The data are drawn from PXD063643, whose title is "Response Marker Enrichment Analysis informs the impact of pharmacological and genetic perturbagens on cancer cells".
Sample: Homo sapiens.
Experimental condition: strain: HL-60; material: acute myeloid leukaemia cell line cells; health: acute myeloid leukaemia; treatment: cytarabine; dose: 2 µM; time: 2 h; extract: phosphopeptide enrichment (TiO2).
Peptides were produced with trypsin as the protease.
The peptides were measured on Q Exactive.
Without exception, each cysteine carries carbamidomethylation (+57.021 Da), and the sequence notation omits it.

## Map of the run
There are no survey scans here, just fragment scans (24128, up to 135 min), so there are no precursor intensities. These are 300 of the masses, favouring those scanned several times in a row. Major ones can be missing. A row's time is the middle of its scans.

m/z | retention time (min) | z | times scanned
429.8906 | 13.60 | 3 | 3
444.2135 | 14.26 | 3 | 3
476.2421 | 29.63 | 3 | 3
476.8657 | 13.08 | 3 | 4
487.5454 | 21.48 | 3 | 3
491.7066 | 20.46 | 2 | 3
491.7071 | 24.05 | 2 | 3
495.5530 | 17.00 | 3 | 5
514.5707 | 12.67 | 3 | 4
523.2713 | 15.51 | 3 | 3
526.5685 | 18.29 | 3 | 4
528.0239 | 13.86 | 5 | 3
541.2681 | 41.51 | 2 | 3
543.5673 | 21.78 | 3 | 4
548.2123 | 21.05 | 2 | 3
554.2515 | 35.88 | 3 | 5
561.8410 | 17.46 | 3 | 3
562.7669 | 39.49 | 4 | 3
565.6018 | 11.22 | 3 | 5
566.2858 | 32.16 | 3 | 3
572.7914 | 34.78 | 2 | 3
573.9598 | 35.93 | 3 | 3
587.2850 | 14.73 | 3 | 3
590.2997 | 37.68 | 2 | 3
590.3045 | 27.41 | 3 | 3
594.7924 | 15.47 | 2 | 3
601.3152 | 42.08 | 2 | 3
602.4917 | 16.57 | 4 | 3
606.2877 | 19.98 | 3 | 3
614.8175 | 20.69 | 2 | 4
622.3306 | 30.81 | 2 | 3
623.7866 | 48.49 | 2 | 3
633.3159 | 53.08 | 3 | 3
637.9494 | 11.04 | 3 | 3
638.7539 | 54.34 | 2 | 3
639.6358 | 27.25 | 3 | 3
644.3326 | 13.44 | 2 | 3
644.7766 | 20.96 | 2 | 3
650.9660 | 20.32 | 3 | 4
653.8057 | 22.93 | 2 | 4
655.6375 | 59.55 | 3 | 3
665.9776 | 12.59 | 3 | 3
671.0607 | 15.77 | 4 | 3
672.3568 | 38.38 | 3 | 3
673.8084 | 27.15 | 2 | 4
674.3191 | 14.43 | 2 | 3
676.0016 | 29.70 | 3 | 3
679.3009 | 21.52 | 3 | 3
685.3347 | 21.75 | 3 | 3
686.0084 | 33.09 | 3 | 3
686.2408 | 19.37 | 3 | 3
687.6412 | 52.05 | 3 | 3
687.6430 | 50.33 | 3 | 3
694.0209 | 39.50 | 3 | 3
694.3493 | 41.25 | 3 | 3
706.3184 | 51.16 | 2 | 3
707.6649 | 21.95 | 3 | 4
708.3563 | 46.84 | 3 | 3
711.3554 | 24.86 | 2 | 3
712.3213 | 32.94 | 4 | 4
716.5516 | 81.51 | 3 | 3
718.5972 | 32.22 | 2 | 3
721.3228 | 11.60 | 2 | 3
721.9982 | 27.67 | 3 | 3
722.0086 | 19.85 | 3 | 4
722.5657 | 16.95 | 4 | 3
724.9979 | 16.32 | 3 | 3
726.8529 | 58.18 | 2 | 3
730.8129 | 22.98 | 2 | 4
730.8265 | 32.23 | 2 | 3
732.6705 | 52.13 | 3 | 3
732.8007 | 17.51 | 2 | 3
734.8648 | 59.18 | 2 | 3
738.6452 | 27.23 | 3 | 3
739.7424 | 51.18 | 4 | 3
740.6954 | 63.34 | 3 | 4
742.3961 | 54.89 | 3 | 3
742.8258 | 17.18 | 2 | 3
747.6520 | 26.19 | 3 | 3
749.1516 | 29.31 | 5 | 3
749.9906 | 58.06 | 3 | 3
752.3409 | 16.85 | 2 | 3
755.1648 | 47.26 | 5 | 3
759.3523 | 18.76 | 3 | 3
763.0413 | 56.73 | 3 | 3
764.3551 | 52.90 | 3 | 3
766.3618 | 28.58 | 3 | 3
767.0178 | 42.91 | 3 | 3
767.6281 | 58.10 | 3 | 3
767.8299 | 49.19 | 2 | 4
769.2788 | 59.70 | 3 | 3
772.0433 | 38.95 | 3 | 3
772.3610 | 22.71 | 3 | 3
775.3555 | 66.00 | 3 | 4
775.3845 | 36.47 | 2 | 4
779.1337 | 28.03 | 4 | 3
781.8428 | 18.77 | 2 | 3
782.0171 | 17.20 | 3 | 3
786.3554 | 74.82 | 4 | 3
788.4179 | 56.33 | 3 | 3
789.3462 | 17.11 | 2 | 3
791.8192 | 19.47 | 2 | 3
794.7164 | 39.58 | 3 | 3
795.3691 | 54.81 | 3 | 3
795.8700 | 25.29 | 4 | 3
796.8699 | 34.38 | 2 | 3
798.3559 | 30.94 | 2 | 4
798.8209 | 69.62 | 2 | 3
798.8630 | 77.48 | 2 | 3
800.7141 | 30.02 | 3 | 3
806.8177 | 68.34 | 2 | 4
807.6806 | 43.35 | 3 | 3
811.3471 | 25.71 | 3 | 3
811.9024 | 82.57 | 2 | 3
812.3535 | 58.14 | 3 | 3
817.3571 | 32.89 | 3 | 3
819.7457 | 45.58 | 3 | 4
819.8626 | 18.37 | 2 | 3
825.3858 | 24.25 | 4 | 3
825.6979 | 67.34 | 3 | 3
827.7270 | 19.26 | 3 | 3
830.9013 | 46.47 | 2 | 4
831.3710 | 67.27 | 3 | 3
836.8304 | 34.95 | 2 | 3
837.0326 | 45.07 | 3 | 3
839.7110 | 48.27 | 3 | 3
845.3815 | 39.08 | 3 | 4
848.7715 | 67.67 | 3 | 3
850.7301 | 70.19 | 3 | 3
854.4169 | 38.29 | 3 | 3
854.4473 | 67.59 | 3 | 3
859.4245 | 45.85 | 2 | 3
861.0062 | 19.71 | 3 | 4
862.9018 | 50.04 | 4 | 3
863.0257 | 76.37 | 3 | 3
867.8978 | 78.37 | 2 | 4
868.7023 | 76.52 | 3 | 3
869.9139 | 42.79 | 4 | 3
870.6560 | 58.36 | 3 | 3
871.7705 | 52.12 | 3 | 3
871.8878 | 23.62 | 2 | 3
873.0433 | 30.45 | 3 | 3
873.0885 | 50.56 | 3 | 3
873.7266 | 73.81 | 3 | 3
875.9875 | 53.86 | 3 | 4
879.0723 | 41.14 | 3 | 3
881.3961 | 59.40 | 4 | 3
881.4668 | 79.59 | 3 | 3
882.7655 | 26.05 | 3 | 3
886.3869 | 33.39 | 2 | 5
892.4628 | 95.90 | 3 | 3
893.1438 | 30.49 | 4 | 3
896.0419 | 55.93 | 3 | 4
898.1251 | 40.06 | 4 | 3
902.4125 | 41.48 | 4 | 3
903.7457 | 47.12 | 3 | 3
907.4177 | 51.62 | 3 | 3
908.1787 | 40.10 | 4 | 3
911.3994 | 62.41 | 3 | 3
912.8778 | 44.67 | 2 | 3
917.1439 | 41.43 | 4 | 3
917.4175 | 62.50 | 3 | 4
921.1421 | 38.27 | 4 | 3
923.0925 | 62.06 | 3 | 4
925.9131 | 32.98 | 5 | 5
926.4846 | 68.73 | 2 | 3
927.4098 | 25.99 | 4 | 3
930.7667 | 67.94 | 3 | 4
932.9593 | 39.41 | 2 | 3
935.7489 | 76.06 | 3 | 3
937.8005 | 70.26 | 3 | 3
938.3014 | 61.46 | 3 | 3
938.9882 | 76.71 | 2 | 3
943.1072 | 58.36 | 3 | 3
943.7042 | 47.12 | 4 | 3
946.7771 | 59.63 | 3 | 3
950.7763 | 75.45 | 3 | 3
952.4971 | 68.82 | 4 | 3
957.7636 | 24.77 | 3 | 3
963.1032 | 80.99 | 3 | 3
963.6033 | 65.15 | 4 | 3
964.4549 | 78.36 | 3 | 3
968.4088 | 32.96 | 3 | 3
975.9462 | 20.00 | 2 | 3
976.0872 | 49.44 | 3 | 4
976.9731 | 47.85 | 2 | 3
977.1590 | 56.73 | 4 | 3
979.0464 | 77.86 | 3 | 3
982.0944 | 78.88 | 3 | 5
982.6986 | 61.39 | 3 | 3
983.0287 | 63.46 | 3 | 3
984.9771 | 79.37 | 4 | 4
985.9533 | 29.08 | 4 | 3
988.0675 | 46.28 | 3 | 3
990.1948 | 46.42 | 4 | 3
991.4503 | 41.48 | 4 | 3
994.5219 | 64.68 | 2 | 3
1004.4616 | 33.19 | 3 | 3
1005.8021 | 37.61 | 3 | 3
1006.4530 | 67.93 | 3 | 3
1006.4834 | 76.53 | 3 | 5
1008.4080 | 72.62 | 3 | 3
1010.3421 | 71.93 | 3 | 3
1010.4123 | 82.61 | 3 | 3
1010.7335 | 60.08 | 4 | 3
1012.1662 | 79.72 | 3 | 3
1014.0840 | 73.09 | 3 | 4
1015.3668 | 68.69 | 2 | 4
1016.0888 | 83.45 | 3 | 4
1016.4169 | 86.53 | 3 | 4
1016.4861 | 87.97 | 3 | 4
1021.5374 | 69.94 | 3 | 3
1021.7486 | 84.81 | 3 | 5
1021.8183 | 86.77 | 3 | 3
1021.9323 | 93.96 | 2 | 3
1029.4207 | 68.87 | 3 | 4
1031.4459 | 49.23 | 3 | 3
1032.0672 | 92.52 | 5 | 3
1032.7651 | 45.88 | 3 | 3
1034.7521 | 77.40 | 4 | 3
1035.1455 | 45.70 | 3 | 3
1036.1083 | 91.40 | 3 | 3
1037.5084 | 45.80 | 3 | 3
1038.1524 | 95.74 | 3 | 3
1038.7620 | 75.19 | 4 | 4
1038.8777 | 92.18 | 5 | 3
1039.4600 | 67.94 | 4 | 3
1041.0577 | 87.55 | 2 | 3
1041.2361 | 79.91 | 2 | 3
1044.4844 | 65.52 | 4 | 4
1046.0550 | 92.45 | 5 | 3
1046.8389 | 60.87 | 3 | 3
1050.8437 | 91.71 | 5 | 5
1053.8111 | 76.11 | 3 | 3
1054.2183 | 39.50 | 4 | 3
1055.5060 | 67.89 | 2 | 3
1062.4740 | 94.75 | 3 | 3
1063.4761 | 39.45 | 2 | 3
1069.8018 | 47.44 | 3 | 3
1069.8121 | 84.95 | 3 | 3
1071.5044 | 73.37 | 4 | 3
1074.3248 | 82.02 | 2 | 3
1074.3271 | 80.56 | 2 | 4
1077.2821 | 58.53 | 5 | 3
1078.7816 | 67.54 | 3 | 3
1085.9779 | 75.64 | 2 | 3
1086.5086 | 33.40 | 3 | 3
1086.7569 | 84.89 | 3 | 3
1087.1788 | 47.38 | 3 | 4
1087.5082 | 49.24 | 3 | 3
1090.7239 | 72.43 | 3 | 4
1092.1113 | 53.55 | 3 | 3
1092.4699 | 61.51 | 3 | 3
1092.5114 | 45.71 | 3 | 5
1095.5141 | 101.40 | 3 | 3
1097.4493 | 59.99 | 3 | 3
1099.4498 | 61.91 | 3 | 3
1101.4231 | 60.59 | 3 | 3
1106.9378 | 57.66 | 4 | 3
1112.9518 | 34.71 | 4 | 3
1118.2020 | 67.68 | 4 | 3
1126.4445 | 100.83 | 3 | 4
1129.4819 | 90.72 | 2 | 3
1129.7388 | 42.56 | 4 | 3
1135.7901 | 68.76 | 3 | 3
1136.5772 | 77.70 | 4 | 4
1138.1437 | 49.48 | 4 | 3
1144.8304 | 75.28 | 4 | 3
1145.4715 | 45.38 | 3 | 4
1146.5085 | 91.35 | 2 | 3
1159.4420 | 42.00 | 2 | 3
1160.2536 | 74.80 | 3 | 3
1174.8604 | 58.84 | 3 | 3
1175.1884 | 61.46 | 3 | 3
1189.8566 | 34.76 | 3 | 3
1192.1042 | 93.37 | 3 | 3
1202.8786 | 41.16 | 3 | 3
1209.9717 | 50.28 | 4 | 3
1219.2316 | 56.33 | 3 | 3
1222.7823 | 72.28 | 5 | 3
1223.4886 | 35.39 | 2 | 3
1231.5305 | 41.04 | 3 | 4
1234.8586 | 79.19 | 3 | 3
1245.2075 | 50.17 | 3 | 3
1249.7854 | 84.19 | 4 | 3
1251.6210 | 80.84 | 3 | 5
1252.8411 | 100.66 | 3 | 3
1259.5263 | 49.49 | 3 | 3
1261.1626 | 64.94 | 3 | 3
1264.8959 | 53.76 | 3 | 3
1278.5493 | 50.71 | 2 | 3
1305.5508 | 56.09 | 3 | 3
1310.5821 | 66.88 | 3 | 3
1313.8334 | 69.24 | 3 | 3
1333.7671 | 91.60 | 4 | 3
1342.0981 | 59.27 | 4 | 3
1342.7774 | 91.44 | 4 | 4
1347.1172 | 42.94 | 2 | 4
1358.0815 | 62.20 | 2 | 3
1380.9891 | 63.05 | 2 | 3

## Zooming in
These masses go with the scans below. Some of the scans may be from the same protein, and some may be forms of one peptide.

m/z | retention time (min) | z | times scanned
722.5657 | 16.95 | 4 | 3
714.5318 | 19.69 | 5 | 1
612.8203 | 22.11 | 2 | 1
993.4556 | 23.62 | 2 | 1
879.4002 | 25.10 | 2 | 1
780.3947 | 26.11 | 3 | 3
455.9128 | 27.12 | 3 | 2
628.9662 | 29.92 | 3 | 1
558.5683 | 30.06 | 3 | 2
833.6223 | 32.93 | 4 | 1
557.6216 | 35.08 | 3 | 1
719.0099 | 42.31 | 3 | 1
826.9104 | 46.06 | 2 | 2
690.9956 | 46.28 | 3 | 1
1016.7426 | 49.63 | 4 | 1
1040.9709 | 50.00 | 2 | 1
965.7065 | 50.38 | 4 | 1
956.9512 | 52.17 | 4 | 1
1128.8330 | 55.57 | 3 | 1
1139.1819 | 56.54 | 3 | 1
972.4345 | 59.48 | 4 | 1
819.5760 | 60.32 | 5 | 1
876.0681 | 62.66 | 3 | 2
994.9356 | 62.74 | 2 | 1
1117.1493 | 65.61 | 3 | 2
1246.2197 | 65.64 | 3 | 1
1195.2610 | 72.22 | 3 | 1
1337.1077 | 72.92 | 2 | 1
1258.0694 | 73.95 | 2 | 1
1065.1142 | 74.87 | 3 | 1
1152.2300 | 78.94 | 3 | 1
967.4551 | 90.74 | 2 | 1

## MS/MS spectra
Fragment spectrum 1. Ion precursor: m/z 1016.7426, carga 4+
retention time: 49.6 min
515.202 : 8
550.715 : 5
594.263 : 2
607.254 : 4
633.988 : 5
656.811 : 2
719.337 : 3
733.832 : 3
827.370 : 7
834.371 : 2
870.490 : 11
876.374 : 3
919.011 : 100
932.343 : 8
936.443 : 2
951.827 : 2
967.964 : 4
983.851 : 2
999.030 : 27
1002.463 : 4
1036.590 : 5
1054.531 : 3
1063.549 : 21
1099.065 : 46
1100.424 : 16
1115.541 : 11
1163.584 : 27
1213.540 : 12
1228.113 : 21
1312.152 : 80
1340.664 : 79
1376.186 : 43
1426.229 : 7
Peak assignments: 1036.590 -> y10 | 870.490 -> y16^2 | 919.011 -> y17^2 | 999.030 -> y18^2 | 1063.549 -> y19^2 | 1099.065 -> y20^2 | 1163.584 -> y21^2 | 1228.113 -> y22^2 | 1312.152 -> y24^2 | 1340.664 -> y25^2 | 1376.186 -> y26^2 | 932.343 -> b9 | 1100.424 -> b11 | 1054.531 -> y19-H2O^2 | 719.337 -> b8-H3PO4 | 834.371 -> b9-H3PO4 | 1002.463 -> b11-H3PO4 | 1115.541 -> b12-H3PO4
Likeliest peptide: APES[Phospho]PPSADPALVAGPAEEAECPPPRQPQPAQNVLAAPR selected as M+1
Match probability: 70%
Alternative assignments: APESPPS[Phospho]ADPALVAGPAEEAECPPPRQPQPAQNVLAAPR selected as M+1, probability 15%

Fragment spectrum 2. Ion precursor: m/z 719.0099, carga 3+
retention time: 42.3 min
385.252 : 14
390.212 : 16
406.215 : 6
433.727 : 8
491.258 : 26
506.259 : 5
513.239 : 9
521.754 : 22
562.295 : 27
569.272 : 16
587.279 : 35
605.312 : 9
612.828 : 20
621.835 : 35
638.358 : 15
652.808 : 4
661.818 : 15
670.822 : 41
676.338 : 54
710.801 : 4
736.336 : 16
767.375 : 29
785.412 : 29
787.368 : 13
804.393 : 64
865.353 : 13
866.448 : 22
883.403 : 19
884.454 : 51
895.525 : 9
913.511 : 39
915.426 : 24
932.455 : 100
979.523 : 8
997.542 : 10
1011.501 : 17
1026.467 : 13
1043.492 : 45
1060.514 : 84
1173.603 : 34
Peak assignments: 390.212 -> y3 | 491.258 -> y4 | 562.295 -> y5 | 676.338 -> y6 | 804.393 -> y7 | 932.455 -> y8 | 1060.514 -> y9 | 1173.603 -> y10 | 787.368 -> y7-NH3 | 915.426 -> y8-NH3 | 1043.492 -> y9-NH3 | 521.754 -> y9-H2O^2 | 587.279 -> b6-H3PO4 | 865.353 -> b8-H2O | 884.454 -> b9-H3PO4 | 997.542 -> b10-H3PO4
Likeliest peptide: LS[Phospho]PGSYPTVIQQQNATSQR
Match probability: 65%
Alternative assignments: LSPGS[Phospho]YPTVIQQQNATSQR, probability 30%

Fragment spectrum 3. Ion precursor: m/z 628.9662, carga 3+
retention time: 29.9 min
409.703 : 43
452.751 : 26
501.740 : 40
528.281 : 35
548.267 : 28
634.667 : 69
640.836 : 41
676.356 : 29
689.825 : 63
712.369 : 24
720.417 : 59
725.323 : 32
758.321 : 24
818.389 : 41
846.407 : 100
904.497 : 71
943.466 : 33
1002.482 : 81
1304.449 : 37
Peak assignments: 818.389 -> y7 | 409.703 -> y7^2 | 1002.482 -> y9 | 501.740 -> y9^2 | 689.825 -> y13^2 | 720.417 -> y7-H3PO4 | 904.497 -> y9-H3PO4 | 452.751 -> y9-H3PO4^2 | 640.836 -> y13-H3PO4^2 | 676.356 -> y14-H3PO4^2
Likeliest peptide: [Gln->pyro-Glu]-QGLGPASTTSPSPGPRS[Phospho]PK
Match probability: 60%

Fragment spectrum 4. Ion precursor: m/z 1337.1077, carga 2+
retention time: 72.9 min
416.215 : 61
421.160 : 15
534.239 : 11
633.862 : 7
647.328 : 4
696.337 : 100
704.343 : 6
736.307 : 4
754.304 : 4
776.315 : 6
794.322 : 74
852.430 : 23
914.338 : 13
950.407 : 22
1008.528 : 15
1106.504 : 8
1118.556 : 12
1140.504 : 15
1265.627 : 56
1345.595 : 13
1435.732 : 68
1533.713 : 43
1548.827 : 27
Peak assignments: 794.322 -> y8 | 950.407 -> y10 | 1106.504 -> y12 | 1533.713 -> y16 | 754.304 -> b7 | 914.338 -> b8 | 1140.504 -> b10 | 776.315 -> y8-H2O | 852.430 -> y10-H3PO4 | 1008.528 -> y12-H3PO4 | 1265.627 -> y14-H3PO4 | 1345.595 -> y14-H2O | 1435.732 -> y16-H3PO4 | 1548.827 -> y17-H3PO4 | 534.239 -> int. PYCL | 647.328 -> int. PYCLL | 704.343 -> int. PYCLLG
Likeliest peptide: SGFSDPYCLLGIEQGVGVPGGS[Phospho]PGSR
Match probability: 65%
Alternative assignments: SGFSDPYCLLGIEQGVGVPGGSPGS[Phospho]R, probability 25%

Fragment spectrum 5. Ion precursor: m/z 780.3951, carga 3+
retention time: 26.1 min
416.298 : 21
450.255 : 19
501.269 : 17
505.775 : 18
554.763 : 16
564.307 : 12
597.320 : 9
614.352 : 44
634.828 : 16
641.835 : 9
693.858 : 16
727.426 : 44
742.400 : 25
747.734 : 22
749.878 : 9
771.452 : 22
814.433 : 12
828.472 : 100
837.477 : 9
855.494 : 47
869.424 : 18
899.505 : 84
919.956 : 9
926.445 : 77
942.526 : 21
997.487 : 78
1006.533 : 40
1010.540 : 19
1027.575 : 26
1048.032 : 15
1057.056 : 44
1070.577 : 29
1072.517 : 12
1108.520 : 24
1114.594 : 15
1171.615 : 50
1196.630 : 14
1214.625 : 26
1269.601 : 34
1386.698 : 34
Peak assignments: 416.298 -> y3 | 597.320 -> y4 | 869.424 -> y7 | 926.445 -> y8 | 997.487 -> y9 | 1269.601 -> y12 | 919.956 -> y17^2 | 501.269 -> b5 | 614.352 -> b6 | 727.426 -> b7 | 855.494 -> b8 | 942.526 -> b9 | 1070.577 -> b10 | 564.307 -> b11^2 | 1214.625 -> b12 | 771.452 -> y7-H3PO4 | 828.472 -> y8-H3PO4 | 899.505 -> y9-H3PO4 | 450.255 -> y9-H3PO4^2 | 1027.575 -> y10-H3PO4 | 1108.520 -> y10-NH3 | 554.763 -> y10-NH3^2 | 1114.594 -> y11-H3PO4 | 1171.615 -> y12-H3PO4 | 1386.698 -> y14-H3PO4 | 693.858 -> y14-H3PO4^2 | 814.433 -> y16-H3PO4^2 | 1006.533 -> y20-H3PO4^2 | 1057.056 -> y21-H3PO4^2 | 837.477 -> b8-H2O | 1196.630 -> b12-H2O | 747.734 -> parent-H3PO4^3
Likeliest peptide: KTAAELLQSQGSQAGGSQT[Phospho]LKR
Match probability: 55%
Alternative assignments: KTAAELLQSQGSQAGGS[Phospho]QTLKR, probability 45%

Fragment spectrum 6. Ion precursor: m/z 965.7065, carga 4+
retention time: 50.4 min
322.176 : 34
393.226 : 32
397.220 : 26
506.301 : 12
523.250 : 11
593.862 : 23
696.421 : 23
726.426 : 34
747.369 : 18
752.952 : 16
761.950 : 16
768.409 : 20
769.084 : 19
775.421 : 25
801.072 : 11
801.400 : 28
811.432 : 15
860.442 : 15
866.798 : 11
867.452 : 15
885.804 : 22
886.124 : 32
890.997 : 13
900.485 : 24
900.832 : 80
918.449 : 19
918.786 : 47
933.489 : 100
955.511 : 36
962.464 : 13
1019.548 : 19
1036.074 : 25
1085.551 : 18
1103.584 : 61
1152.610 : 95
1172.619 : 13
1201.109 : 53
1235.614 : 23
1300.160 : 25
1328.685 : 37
Peak assignments: 696.421 -> y6 | 593.862 -> y10^2 | 775.421 -> y13^2 | 1201.109 -> y21^2 | 801.072 -> y21^3 | 322.176 -> b3 | 506.301 -> b5 | 726.426 -> y13-H3PO4^2 | 761.950 -> y14-H3PO4^2 | 890.997 -> y16-H3PO4^2 | 955.511 -> y17-H3PO4^2 | 1019.548 -> y18-H3PO4^2 | 1103.584 -> y20-H3PO4^2 | 1235.614 -> y22-H3PO4^2 | 747.369 -> b8-H2O | 860.442 -> b9-H2O | 523.250 -> int. PPAQE | 801.400 -> y21^3 isotope
Likeliest peptide: [Gln->pyro-Glu]-QLPALDGSLMGPES[Phospho]PPAQEEEAPVS[Phospho]PHKKPAPQKR
Match probability: 80%
Alternative assignments: [Gln->pyro-Glu]-QLPALDGS[Phospho]LMGPESPPAQEEEAPVS[Phospho]PHKKPAPQKR, probability 10%

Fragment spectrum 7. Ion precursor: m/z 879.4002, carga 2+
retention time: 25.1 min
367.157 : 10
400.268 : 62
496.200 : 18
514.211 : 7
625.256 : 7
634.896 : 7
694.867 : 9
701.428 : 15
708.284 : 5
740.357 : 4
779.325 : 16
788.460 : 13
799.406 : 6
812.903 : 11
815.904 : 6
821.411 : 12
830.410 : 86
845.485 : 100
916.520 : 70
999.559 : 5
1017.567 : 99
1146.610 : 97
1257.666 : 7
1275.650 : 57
Peak assignments: 400.268 -> y3 | 701.428 -> y6 | 788.460 -> y7 | 845.485 -> y8 | 916.520 -> y9 | 1017.567 -> y10 | 1146.610 -> y11 | 1275.650 -> y12 | 694.867 -> y13^2 | 999.559 -> y10-H2O | 514.211 -> b5-H3PO4 | 830.410 -> parent-H3PO4^2
Likeliest peptide: SS[Phospho]DLEETAGSTSIPKR
Match probability: 70%
Alternative assignments: S[Phospho]SDLEETAGSTSIPKR, probability 25%

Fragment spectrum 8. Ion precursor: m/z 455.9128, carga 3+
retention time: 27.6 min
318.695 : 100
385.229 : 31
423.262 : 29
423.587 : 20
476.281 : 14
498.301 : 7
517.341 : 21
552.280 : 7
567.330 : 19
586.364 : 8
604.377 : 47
Peak assignments: 517.341 -> y4 | 604.377 -> y5 | 498.301 -> b4 | 586.364 -> y5-H2O | 567.330 -> b5-H3PO4 | 423.262 -> parent-H3PO4^3
Likeliest peptide: RIDIS[Phospho]PSTLRK
Match probability: 85%
Alternative assignments: RIDISPS[Phospho]TLRK, probability 5%

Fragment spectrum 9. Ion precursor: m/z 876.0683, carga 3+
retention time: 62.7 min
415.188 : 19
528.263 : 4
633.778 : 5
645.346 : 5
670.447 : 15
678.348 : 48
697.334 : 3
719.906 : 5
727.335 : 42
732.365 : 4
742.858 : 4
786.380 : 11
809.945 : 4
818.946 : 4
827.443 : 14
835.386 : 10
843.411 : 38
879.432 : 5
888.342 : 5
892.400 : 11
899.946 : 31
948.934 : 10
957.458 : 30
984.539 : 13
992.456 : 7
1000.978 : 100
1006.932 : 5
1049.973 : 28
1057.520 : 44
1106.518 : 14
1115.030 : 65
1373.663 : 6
Peak assignments: 732.365 -> y6 | 879.432 -> y7 | 727.335 -> y12^2 | 835.386 -> y14^2 | 892.400 -> y15^2 | 948.934 -> y16^2 | 1049.973 -> y18^2 | 1106.518 -> y19^2 | 415.188 -> b4 | 528.263 -> b5 | 843.411 -> b8 | 957.458 -> b9 | 678.348 -> y12-H3PO4^2 | 742.858 -> y13-H3PO4^2 | 786.380 -> y14-H3PO4^2 | 899.946 -> y16-H3PO4^2 | 1000.978 -> y18-H3PO4^2 | 1057.520 -> y19-H3PO4^2 | 1115.030 -> y20-H3PO4^2
Likeliest peptide: DALDLSDINSEPPRGS[Phospho]FPSFEPR
Match probability: 85%

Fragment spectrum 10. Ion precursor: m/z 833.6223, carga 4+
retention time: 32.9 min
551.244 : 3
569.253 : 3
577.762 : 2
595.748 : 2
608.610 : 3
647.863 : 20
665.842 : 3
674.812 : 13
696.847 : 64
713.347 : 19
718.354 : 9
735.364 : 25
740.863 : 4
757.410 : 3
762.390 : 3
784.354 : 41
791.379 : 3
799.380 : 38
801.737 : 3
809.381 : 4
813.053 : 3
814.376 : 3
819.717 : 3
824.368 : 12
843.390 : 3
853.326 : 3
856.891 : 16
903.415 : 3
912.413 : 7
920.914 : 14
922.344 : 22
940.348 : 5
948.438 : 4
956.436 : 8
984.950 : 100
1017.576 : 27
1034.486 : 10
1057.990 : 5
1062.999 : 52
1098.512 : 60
Peak assignments: 713.347 -> y12^2 | 799.380 -> y14^2 | 856.891 -> y15^2 | 920.914 -> y16^2 | 956.436 -> y17^2 | 984.950 -> y18^2 | 1034.486 -> y19^2 | 1062.999 -> y20^2 | 1098.512 -> y21^2 | 853.326 -> b8 | 940.348 -> b9 | 912.413 -> y16-NH3^2 | 922.344 -> b9-H2O
Likeliest peptide: HS[Phospho]LSSGGFSPVAGVGAQDGDYQRPHSAQPADR
Match probability: 50%
Alternative assignments: HSLS[Phospho]SGGFSPVAGVGAQDGDYQRPHSAQPADR, probability 20%; HSLSS[Phospho]GGFSPVAGVGAQDGDYQRPHSAQPADR, probability 15%

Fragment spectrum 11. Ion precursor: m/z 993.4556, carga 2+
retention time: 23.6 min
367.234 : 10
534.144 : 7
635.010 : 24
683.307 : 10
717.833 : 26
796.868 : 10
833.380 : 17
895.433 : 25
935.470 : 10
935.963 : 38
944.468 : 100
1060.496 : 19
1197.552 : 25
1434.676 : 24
Peak assignments: 833.380 -> y9 | 1060.496 -> y11 | 1197.552 -> y12 | 367.234 -> b4 | 1434.676 -> y15-H3PO4 | 717.833 -> y15-H3PO4^2 | 796.868 -> y17-H3PO4^2 | 944.468 -> parent-H3PO4^2
Likeliest peptide: VPVASPS[Phospho]AHNISSSGGAPDR
Match probability: 80%
Alternative assignments: VPVAS[Phospho]PSAHNISSSGGAPDR, probability 5%

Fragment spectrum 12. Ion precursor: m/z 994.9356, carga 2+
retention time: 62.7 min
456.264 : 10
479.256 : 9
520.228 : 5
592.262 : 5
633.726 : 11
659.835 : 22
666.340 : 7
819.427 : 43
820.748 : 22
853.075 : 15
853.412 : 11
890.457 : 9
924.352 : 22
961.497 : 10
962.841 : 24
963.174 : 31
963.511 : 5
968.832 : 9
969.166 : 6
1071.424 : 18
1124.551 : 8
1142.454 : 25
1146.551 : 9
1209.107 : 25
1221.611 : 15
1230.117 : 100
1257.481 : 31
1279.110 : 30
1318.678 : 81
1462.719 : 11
Peak assignments: 479.256 -> y4 | 924.352 -> y7 | 1071.424 -> y8 | 1142.454 -> y9 | 1257.481 -> y10
Likeliest peptide: VVQEYIDAFSDY[Phospho]ANFK
Match probability: 75%
Alternative assignments: VVQEYIDAFS[Phospho]DYANFK, probability 15%

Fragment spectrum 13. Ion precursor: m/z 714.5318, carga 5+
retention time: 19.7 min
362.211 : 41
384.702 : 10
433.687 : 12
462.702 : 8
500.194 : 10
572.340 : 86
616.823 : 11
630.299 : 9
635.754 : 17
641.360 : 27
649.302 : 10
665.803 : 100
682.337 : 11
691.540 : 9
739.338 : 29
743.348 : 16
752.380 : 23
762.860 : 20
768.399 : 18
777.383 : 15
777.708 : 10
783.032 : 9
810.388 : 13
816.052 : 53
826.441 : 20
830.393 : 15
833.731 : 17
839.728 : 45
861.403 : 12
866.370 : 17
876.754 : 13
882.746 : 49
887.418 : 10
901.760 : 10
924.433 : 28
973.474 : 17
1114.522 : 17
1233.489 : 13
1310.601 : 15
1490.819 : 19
Peak assignments: 572.340 -> y5 | 739.338 -> y6 | 924.433 -> y8 | 1114.522 -> b11 | 973.474 -> b18^2 | 777.383 -> b22^3 | 641.360 -> y6-H3PO4 | 826.441 -> y8-H3PO4
Likeliest peptide: AQQNTDKDAAAHLQTSHKPSAEDAEGQS[Phospho]PLSQK
Match probability: 60%

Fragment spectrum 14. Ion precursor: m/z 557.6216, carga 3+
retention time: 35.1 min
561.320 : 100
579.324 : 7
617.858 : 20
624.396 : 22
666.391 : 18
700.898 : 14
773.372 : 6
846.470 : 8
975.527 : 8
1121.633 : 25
Peak assignments: 1121.633 -> y10 | 561.320 -> y10^2 | 617.858 -> y11^2 | 666.391 -> y12^2 | 700.898 -> y13-H3PO4^2 | 579.324 -> int. PLRPD
Likeliest peptide: TAS[Phospho]PLPLRPDAPVEK
Match probability: 90%

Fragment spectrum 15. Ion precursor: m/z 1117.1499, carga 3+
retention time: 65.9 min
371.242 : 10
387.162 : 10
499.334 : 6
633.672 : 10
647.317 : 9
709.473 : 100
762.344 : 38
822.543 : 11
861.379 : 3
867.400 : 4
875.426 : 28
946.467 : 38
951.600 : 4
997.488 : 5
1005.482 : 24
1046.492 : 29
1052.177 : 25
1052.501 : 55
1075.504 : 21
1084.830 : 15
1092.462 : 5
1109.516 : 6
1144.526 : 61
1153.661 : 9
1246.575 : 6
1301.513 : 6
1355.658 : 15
Peak assignments: 371.242 -> y3 | 499.334 -> y4 | 709.473 -> y6 | 951.600 -> y8 | 1153.661 -> y10 | 387.162 -> b3 | 647.317 -> b5 | 762.344 -> b6 | 875.426 -> b7 | 946.467 -> b8 | 1075.504 -> b9 | 1005.482 -> y18-H3PO4^2 | 1144.526 -> b10-H3PO4
Likeliest peptide: RDDFLDLAES[Phospho]PNAS[Phospho]DTECSDEIPLKVPR
Match probability: 50%
Alternative assignments: RDDFLDLAES[Phospho]PNASDT[Phospho]ECSDEIPLKVPR, probability 30%; RDDFLDLAES[Phospho]PNASDTECS[Phospho]DEIPLKVPR, probability 5%

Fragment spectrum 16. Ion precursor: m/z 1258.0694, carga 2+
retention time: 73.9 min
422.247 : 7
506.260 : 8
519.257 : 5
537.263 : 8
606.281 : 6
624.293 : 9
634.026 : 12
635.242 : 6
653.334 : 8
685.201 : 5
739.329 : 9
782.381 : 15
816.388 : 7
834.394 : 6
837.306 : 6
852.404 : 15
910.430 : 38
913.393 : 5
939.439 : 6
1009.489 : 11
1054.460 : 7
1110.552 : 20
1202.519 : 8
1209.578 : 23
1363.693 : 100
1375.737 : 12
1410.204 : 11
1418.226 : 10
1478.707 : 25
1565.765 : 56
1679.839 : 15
Peak assignments: 506.260 -> y4 | 653.334 -> y5 | 782.381 -> y6 | 910.430 -> y7 | 1009.489 -> y8 | 1110.552 -> y9 | 1363.693 -> y12 | 1478.707 -> y13 | 1565.765 -> y14 | 635.242 -> b5 | 837.306 -> b7 | 422.247 -> b4-H3PO4 | 537.263 -> b5-H3PO4 | 624.293 -> b6-H3PO4 | 739.329 -> b7-H3PO4 | 852.404 -> b8-H3PO4 | 939.439 -> b9-H3PO4 | 1054.460 -> b10-H3PO4
Likeliest peptide: [Gln->pyro-Glu]-QKS[Phospho]LDSDLSDGPVTVQEFMEVK
Match probability: 90%
Alternative assignments: [Gln->pyro-Glu]-QKSLDS[Phospho]DLSDGPVTVQEFMEVK, probability 10%

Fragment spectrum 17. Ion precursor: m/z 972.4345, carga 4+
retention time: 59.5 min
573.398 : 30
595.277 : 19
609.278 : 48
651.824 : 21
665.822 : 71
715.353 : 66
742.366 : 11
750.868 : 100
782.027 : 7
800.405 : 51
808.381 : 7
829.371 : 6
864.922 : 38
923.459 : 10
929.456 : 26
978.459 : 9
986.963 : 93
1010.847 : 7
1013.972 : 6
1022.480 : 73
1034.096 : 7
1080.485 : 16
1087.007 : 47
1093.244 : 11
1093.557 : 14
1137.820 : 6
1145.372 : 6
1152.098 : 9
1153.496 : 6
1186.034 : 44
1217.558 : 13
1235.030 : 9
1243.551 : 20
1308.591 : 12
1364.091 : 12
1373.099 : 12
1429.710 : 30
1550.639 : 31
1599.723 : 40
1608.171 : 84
Peak assignments: 573.398 -> y5 | 808.381 -> b8 | 1080.485 -> b11 | 1217.558 -> b12 | 609.278 -> b12^2 | 665.822 -> b13^2 | 1429.710 -> b14 | 715.353 -> b14^2 | 750.868 -> b15^2 | 800.405 -> b16^2 | 864.922 -> b17^2 | 929.456 -> b18^2 | 986.963 -> b19^2 | 1022.480 -> b20^2 | 1087.007 -> b21^2 | 1235.030 -> b23^2 | 1550.639 -> b28^2 | 1034.096 -> b28^3 | 742.366 -> b15-NH3^2 | 978.459 -> b19-NH3^2 | 1013.972 -> b20-NH3^2 | 1186.034 -> b23-H3PO4^2 | 1243.551 -> b24-H3PO4^2
Likeliest peptide: CGSGPVHISGQHLVAVEEDAES[Phospho]EDEEEEDVKLLSI
Match probability: 85%

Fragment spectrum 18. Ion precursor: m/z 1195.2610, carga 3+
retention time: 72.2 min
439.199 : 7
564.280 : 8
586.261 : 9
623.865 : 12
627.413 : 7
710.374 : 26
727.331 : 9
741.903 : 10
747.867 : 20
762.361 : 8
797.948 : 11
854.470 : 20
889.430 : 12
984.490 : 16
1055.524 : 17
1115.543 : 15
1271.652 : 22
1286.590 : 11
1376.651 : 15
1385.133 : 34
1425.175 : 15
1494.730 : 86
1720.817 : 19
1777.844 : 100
Peak assignments: 564.280 -> y5 | 727.331 -> y6 | 984.490 -> y9 | 1055.524 -> y10 | 1494.730 -> y14 | 747.867 -> y14^2 | 1720.817 -> y16 | 1777.844 -> y17 | 889.430 -> y17^2 | 710.374 -> b6 | 1271.652 -> b12-H3PO4 | 797.948 -> b15-H3PO4^2 | 854.470 -> b16-H3PO4^2
Likeliest peptide: KMHLAEPGPQS[Phospho]LPLLLGPEPNDLASGLYASVCK selected as M+1
Match probability: 90%

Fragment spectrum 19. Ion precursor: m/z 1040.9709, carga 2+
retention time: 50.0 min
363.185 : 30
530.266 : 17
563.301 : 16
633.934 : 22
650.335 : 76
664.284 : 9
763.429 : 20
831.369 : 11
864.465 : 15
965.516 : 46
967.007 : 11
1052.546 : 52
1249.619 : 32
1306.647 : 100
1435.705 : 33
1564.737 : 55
Peak assignments: 363.185 -> y3 | 563.301 -> y5 | 650.335 -> y6 | 763.429 -> y7 | 864.465 -> y8 | 965.516 -> y9 | 1052.546 -> y10 | 1249.619 -> y12-H3PO4 | 1306.647 -> y13-H3PO4 | 1435.705 -> y14-H3PO4 | 1564.737 -> y15-H3PO4 | 530.266 -> b5-H2O
Likeliest peptide: SLAFEEGS[Phospho]QSTTISSLSEK
Match probability: 99%

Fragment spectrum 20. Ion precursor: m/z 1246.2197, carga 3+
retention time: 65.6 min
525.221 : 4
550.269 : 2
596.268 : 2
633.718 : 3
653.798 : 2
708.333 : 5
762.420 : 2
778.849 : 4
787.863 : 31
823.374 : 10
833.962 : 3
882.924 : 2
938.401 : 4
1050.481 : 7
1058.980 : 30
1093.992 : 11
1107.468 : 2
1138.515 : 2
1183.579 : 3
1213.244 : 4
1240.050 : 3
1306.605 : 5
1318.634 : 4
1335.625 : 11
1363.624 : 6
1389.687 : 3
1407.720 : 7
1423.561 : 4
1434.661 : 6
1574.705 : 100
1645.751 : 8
Peak assignments: 1574.705 -> y12 | 787.863 -> y12^2 | 1645.751 -> y13 | 823.374 -> y13^2 | 1138.515 -> b19^2 | 778.849 -> y12-H2O^2
Likeliest peptide: M[Oxidation]LLQSSEGRCVYIT[Phospho]PMEALAEQVYMDWYEK
Match probability: 25%
Alternative assignments: MLLQSS[Phospho]EGRCVYITPM[Oxidation]EALAEQVYMDWYEK, probability 10%; M[Oxidation]LLQS[Phospho]SEGRCVYITPMEALAEQVYMDWYEK, probability 10%; M[Oxidation]LLQSS[Phospho]EGRCVYITPMEALAEQVYMDWYEK, probability 5%

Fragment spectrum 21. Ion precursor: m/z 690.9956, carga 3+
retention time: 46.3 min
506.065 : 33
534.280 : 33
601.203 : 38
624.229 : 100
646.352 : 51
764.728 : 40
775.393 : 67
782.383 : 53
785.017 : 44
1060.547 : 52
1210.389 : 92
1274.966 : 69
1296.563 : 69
Peak assignments: 646.352 -> y6 | 775.393 -> y7 | 601.203 -> b4
Likeliest peptide: Y[Phospho]QTQPVTLGEVEQVQSGK
Match probability: 50%
Alternative assignments: YQT[Phospho]QPVTLGEVEQVQSGK, probability 5%

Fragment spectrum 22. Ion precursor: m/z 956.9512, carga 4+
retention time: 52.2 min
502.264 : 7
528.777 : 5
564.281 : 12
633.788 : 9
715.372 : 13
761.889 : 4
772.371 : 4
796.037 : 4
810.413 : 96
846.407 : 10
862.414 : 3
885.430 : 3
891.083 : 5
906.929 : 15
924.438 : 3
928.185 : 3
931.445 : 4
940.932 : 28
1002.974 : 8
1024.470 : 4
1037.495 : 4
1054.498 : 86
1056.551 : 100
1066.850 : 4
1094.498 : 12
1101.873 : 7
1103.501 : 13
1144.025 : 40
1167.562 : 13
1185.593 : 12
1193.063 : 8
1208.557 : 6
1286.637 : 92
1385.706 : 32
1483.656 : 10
Peak assignments: 502.264 -> y4 | 715.372 -> y7 | 846.407 -> y8 | 1056.551 -> y10 | 528.777 -> y10^2 | 1185.593 -> y11 | 1286.637 -> y12 | 1385.706 -> y13 | 761.889 -> y14^2 | 810.413 -> y15^2 | 1002.974 -> y19-NH3^2 | 772.371 -> b15-H2O^2 | 1054.498 -> b22-H3PO4^2 | 564.281 -> int. PHVTE
Likeliest peptide: NIS[Phospho]AGSLGSLLGHHHGQGAESDPHVTEPLMGGVPETR
Match probability: 30%
Alternative assignments: NISAGS[Phospho]LGSLLGHHHGQGAESDPHVTEPLMGGVPETR, probability 25%; NISAGSLGS[Phospho]LLGHHHGQGAESDPHVTEPLMGGVPETR, probability 20%; NISAGSLGSLLGHHHGQGAES[Phospho]DPHVTEPLMGGVPETR, probability 10%

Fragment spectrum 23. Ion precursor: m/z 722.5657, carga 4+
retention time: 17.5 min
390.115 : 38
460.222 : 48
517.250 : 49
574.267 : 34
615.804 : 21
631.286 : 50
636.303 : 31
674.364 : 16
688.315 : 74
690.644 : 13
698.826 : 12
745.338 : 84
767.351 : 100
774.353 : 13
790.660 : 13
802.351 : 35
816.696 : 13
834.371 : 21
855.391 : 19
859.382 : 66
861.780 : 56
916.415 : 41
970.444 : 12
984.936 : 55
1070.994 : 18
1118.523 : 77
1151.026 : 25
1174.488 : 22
Peak assignments: 460.222 -> y6 | 517.250 -> y7 | 574.267 -> y8 | 631.286 -> y9 | 688.315 -> y10 | 745.338 -> y11 | 802.351 -> y12 | 859.382 -> y13 | 916.415 -> y14 | 1174.488 -> y18 | 767.351 -> y28^3 | 390.115 -> b3 | 855.391 -> b8
Likeliest peptide: AHT[Phospho]PTPGIYM[Oxidation]GRPTHSGGGGGGGGGGGGGGGGR
Match probability: 60%
Alternative assignments: AHTPT[Phospho]PGIYM[Oxidation]GRPTHSGGGGGGGGGGGGGGGGR, probability 25%

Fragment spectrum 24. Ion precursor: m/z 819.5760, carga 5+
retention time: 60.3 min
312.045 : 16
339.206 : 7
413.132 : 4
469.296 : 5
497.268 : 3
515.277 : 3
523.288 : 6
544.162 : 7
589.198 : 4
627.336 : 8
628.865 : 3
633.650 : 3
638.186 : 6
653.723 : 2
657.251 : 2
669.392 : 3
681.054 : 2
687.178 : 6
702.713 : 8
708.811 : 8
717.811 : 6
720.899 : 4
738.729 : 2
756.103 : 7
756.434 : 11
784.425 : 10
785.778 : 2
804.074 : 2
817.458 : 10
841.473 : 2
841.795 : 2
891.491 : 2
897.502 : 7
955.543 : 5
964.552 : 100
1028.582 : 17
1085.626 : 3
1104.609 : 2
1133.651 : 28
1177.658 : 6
Peak assignments: 669.392 -> b6 | 784.425 -> b7 | 897.502 -> b8 | 720.899 -> b13^2 | 523.288 -> b5-H2O
Likeliest peptide: QADIIKDLAKTNELDFWY[Phospho]PGAT[Phospho]HHVAANM[Oxidation]MVDFR
Match probability: 20%
Alternative assignments: QADIIKDLAKTNELDFWY[Phospho]PGAT[Phospho]HHVAANMM[Oxidation]VDFR, probability 20%; QADIIKDLAKT[Phospho]NELDFWYPGAT[Phospho]HHVAANM[Oxidation]MVDFR, probability 10%; QADIIKDLAKT[Phospho]NELDFWY[Phospho]PGATHHVAANM[Oxidation]MVDFR, probability 10%

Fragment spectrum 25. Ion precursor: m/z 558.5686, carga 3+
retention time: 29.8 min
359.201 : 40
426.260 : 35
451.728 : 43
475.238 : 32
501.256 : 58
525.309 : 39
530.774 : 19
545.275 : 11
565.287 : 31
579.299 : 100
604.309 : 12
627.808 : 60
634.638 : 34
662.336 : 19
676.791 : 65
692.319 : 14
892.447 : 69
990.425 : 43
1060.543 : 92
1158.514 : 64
Peak assignments: none made
Likeliest peptide: no reliable match

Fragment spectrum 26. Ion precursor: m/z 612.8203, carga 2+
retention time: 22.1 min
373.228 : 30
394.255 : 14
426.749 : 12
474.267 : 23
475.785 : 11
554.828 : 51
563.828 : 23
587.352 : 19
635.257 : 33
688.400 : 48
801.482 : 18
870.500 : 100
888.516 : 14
Peak assignments: 474.267 -> y4 | 587.352 -> y5 | 688.400 -> y6 | 801.482 -> y7 | 870.500 -> y8-H3PO4 | 563.828 -> parent-H3PO4^2
Likeliest peptide: QKS[Phospho]LTLTPTR
Match probability: 99%

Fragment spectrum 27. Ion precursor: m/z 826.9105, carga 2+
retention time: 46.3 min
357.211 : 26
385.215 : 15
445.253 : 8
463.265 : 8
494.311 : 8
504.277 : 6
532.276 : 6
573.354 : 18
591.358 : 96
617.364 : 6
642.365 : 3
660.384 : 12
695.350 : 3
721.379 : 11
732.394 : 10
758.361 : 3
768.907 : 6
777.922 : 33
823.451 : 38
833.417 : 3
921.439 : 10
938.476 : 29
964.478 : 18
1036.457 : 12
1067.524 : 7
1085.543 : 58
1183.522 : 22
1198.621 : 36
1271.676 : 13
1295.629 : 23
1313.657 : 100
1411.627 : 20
Peak assignments: 494.311 -> y4 | 591.358 -> y5 | 758.361 -> y6 | 921.439 -> y7 | 1036.457 -> y8 | 1183.522 -> y9 | 1411.627 -> y11 | 357.211 -> b3 | 617.364 -> b5 | 732.394 -> b6 | 660.384 -> y6-H3PO4 | 823.451 -> y7-H3PO4 | 938.476 -> y8-H3PO4 | 1085.543 -> y9-H3PO4 | 1198.621 -> y10-H3PO4 | 1313.657 -> y11-H3PO4 | 721.379 -> y12-H3PO4^2 | 964.478 -> b8-H3PO4 | 1271.676 -> b11-H3PO4 | 777.922 -> parent-H3PO4^2 | 445.253 -> int. PPLH
Likeliest peptide: LKDLFDYS[Phospho]PPLHK
Match probability: 99%

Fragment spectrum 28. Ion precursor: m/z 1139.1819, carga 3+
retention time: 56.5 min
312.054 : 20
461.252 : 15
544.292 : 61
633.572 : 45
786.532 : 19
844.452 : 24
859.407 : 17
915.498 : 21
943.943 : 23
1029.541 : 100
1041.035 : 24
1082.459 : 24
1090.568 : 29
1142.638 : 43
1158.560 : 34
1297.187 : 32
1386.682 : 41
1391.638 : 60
Peak assignments: 461.252 -> y4 | 844.452 -> y8 | 915.498 -> y9 | 1029.541 -> y10 | 1142.638 -> y11 | 1391.638 -> y26-H3PO4^2
Likeliest peptide: IYCVACQELDS[Phospho]DVDKDNPALNAQAALSQAR
Match probability: 40%
Alternative assignments: IY[Phospho]CVACQELDSDVDKDNPALNAQAALSQAR, probability 20%

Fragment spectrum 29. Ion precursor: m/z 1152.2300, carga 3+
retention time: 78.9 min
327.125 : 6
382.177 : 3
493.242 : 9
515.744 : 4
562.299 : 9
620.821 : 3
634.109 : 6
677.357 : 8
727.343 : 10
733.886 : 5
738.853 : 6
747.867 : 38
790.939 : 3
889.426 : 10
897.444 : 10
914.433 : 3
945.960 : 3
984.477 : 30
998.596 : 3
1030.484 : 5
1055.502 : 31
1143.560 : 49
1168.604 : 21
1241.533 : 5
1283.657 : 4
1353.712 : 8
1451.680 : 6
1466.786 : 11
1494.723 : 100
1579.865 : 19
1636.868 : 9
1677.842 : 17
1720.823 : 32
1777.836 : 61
Peak assignments: 493.242 -> y4 | 727.343 -> y6 | 897.444 -> y8 | 984.477 -> y9 | 1055.502 -> y10 | 1168.604 -> y11 | 1494.723 -> y14 | 747.867 -> y14^2 | 1720.823 -> y16 | 1777.836 -> y17 | 889.426 -> y17^2 | 945.960 -> y18^2 | 1241.533 -> b11 | 1451.680 -> b13 | 1677.842 -> b15 | 738.853 -> y14-H2O^2 | 1030.484 -> b10-H3PO4 | 515.744 -> b10-H3PO4^2 | 1143.560 -> b11-H3PO4 | 620.821 -> b12-H3PO4^2 | 1353.712 -> b13-H3PO4 | 677.357 -> b13-H3PO4^2 | 1466.786 -> b14-H3PO4 | 733.886 -> b14-H3PO4^2 | 1579.865 -> b15-H3PO4 | 1636.868 -> b16-H3PO4
Likeliest peptide: MHLAEPGPQS[Phospho]LPLLLGPEPNDLASGLYASVCK
Match probability: 90%

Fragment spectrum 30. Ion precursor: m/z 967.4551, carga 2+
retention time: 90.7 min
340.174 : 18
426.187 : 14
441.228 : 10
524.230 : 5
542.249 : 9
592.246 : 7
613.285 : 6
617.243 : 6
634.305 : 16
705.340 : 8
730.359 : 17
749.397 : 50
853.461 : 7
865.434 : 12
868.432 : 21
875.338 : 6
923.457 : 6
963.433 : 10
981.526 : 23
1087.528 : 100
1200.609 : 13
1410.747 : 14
Peak assignments: 705.340 -> y8 | 1087.528 -> y12 | 1200.609 -> y13 | 1410.747 -> y15 | 749.397 -> b8-H3PO4
Likeliest peptide: MGS[Phospho]PAPLLPGDLLGGGSDSI
Match probability: 90%

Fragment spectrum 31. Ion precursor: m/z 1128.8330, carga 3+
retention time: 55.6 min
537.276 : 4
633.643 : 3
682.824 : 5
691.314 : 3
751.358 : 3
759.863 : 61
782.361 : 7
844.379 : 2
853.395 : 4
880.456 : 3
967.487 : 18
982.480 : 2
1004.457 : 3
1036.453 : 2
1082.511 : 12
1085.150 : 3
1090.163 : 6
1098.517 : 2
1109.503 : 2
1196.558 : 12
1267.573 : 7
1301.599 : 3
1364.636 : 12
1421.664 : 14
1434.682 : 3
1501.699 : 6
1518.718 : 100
Peak assignments: 537.276 -> y4 | 880.456 -> y7 | 967.487 -> y8 | 1082.511 -> y9 | 1196.558 -> y10 | 1267.573 -> y11 | 1364.636 -> y12 | 682.824 -> y12^2 | 1421.664 -> y13 | 1518.718 -> y14 | 759.863 -> y14^2 | 1501.699 -> y14-NH3 | 751.358 -> y14-NH3^2 | 844.379 -> y15-NH3^2 | 1301.599 -> y23-NH3^2
Likeliest peptide: S[Phospho]PTTSPIYHNGQDLSWPGPANDSTLEAQYR selected as M+2
Match probability: 25%
Alternative assignments: SPTTS[Phospho]PIYHNGQDLSWPGPANDSTLEAQYR selected as M+2, probability 20%; SPTTSPIYHN[Deamidated]GQDLS[Phospho]WPGPANDSTLEAQYR selected as M+1, probability 20%; SPTTSPIYHNGQDLS[Phospho]WPGPANDSTLEAQYR selected as M+2, probability 10%

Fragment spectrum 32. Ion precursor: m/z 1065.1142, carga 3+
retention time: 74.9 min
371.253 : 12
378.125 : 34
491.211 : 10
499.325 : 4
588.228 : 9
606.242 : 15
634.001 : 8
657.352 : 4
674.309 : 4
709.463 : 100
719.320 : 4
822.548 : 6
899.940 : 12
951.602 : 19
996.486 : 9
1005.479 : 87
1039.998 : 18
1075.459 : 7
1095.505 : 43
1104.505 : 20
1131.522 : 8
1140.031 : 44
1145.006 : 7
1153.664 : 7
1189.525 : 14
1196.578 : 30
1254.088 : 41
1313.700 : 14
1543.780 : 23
Peak assignments: 499.325 -> y4 | 709.463 -> y6 | 822.548 -> y7 | 951.602 -> y8 | 1153.664 -> y10 | 1313.700 -> y11 | 657.352 -> y11^2 | 1543.780 -> y13 | 378.125 -> b3 | 491.211 -> b4 | 606.242 -> b5 | 719.320 -> b6 | 899.940 -> y16-H3PO4^2 | 1005.479 -> y18-H3PO4^2 | 588.228 -> b5-H2O
Likeliest peptide: DDFLDLAES[Phospho]PNAS[Phospho]DTECSDEIPLKVPR
Match probability: 90%
Alternative assignments: DDFLDLAES[Phospho]PNASDT[Phospho]ECSDEIPLKVPR, probability 5%

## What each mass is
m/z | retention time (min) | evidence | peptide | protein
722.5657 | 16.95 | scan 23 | AHT[Phospho]PTPGIYM[Oxidation]GRPTHSGGGGGGGGGGGGGGGGR (site uncertain) | TRA2A
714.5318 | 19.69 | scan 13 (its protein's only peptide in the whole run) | AQQNTDKDAAAHLQTSHKPSAEDAEGQS[Phospho]PLSQK (uncertain) | NRBF2, if the peptide is right (rests on one peptide)
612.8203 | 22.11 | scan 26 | QKS[Phospho]LTLTPTR | CCDC88A
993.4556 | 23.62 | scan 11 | VPVASPS[Phospho]AHNISSSGGAPDR (site uncertain) | MARK2
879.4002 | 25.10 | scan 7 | SS[Phospho]DLEETAGSTSIPKR (site uncertain) | NOP56
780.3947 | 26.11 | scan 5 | KTAAELLQSQGSQAGGSQT[Phospho]LKR (site uncertain) | SEPTIN6
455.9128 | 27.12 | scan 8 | RIDIS[Phospho]PSTLRK (site uncertain) | BCLAF1
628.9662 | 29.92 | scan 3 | [Gln->pyro-Glu]-QGLGPASTTSPSPGPRS[Phospho]PK (uncertain) | ARHGAP4, if the peptide is right
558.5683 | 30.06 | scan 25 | unlabelled | -
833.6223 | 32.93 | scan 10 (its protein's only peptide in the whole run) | HS[Phospho]LSSGGFSPVAGVGAQDGDYQRPHSAQPADR (site uncertain) | DCBLD1 (rests on one peptide)
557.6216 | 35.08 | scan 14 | TAS[Phospho]PLPLRPDAPVEK | CHD8
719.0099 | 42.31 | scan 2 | LS[Phospho]PGSYPTVIQQQNATSQR (site uncertain) | NFATC2
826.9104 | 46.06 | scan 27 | LKDLFDYS[Phospho]PPLHK | BCLAF1
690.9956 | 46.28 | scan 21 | Y[Phospho]QTQPVTLGEVEQVQSGK (only a guess) | SVIL (or a close relative), if the peptide is right
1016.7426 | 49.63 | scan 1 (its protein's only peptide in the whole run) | APES[Phospho]PPSADPALVAGPAEEAECPPPRQPQPAQNVLAAPR selected as M+1 (site uncertain) | POLR2M (rests on one peptide)
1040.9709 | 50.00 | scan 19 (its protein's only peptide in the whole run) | SLAFEEGS[Phospho]QSTTISSLSEK | ATM (rests on one peptide)
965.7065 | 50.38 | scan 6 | [Gln->pyro-Glu]-QLPALDGSLMGPES[Phospho]PPAQEEEAPVS[Phospho]PHKKPAPQKR (site uncertain) | KRI1
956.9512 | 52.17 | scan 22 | NIS[Phospho]AGSLGSLLGHHHGQGAESDPHVTEPLMGGVPETR (site uncertain) | SLC4A2
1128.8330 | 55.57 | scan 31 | S[Phospho]PTTSPIYHNGQDLSWPGPANDSTLEAQYR selected as M+2 (only a guess) | DOK3, if the peptide is right
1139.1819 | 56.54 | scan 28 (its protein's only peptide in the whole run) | IYCVACQELDS[Phospho]DVDKDNPALNAQAALSQAR (only a guess) | ZNRD2, if the peptide is right (rests on one peptide)
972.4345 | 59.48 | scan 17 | CGSGPVHISGQHLVAVEEDAES[Phospho]EDEEEEDVKLLSI | NPM1
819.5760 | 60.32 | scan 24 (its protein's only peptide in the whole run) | QADIIKDLAKTNELDFWY[Phospho]PGAT[Phospho]HHVAANM[Oxidation]MVDFR (only a guess) | CPA3, if the peptide is right (rests on one peptide)
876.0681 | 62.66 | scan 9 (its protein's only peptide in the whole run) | DALDLSDINSEPPRGS[Phospho]FPSFEPR | PKMYT1 (rests on one peptide)
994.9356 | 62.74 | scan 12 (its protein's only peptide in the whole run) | VVQEYIDAFSDY[Phospho]ANFK (site uncertain) | PTPRA (rests on one peptide)
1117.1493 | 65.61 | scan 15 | RDDFLDLAES[Phospho]PNAS[Phospho]DTECSDEIPLKVPR (site uncertain) | GRAMD4
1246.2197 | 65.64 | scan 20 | M[Oxidation]LLQSSEGRCVYIT[Phospho]PMEALAEQVYMDWYEK (only a guess) | SNRNP200, if the peptide is right
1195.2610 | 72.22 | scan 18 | KMHLAEPGPQS[Phospho]LPLLLGPEPNDLASGLYASVCK selected as M+1 | DOK3
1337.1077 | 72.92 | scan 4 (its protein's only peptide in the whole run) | SGFSDPYCLLGIEQGVGVPGGS[Phospho]PGSR (site uncertain) | UNC13D (rests on one peptide)
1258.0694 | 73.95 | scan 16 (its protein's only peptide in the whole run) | [Gln->pyro-Glu]-QKS[Phospho]LDSDLSDGPVTVQEFMEVK (site uncertain) | GIT2 (rests on one peptide)
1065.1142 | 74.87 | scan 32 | DDFLDLAES[Phospho]PNAS[Phospho]DTECSDEIPLKVPR (site uncertain) | GRAMD4
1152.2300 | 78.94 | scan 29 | MHLAEPGPQS[Phospho]LPLLLGPEPNDLASGLYASVCK | DOK3
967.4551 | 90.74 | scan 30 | MGS[Phospho]PAPLLPGDLLGGGSDSI | TNRC6B

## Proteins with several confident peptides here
- Scans 8 and 27: 2 peptides of Bcl-2-associated transcription factor 1 (BCLAF1, Q9NYF8). These scans cover residues 505-517 and 654-664 of its 920 residues.
- Scans 15 and 32: 2 peptides of GRAM domain-containing protein 4 (GRAMD4, Q6IC98). These scans cover residues 15-42 of its 578 residues.
- Scans 18 and 29: 2 peptides of Docking protein 3 (DOK3, Q7L591). These scans cover residues 354-386 of its 496 residues. Scan 31 may belong here too.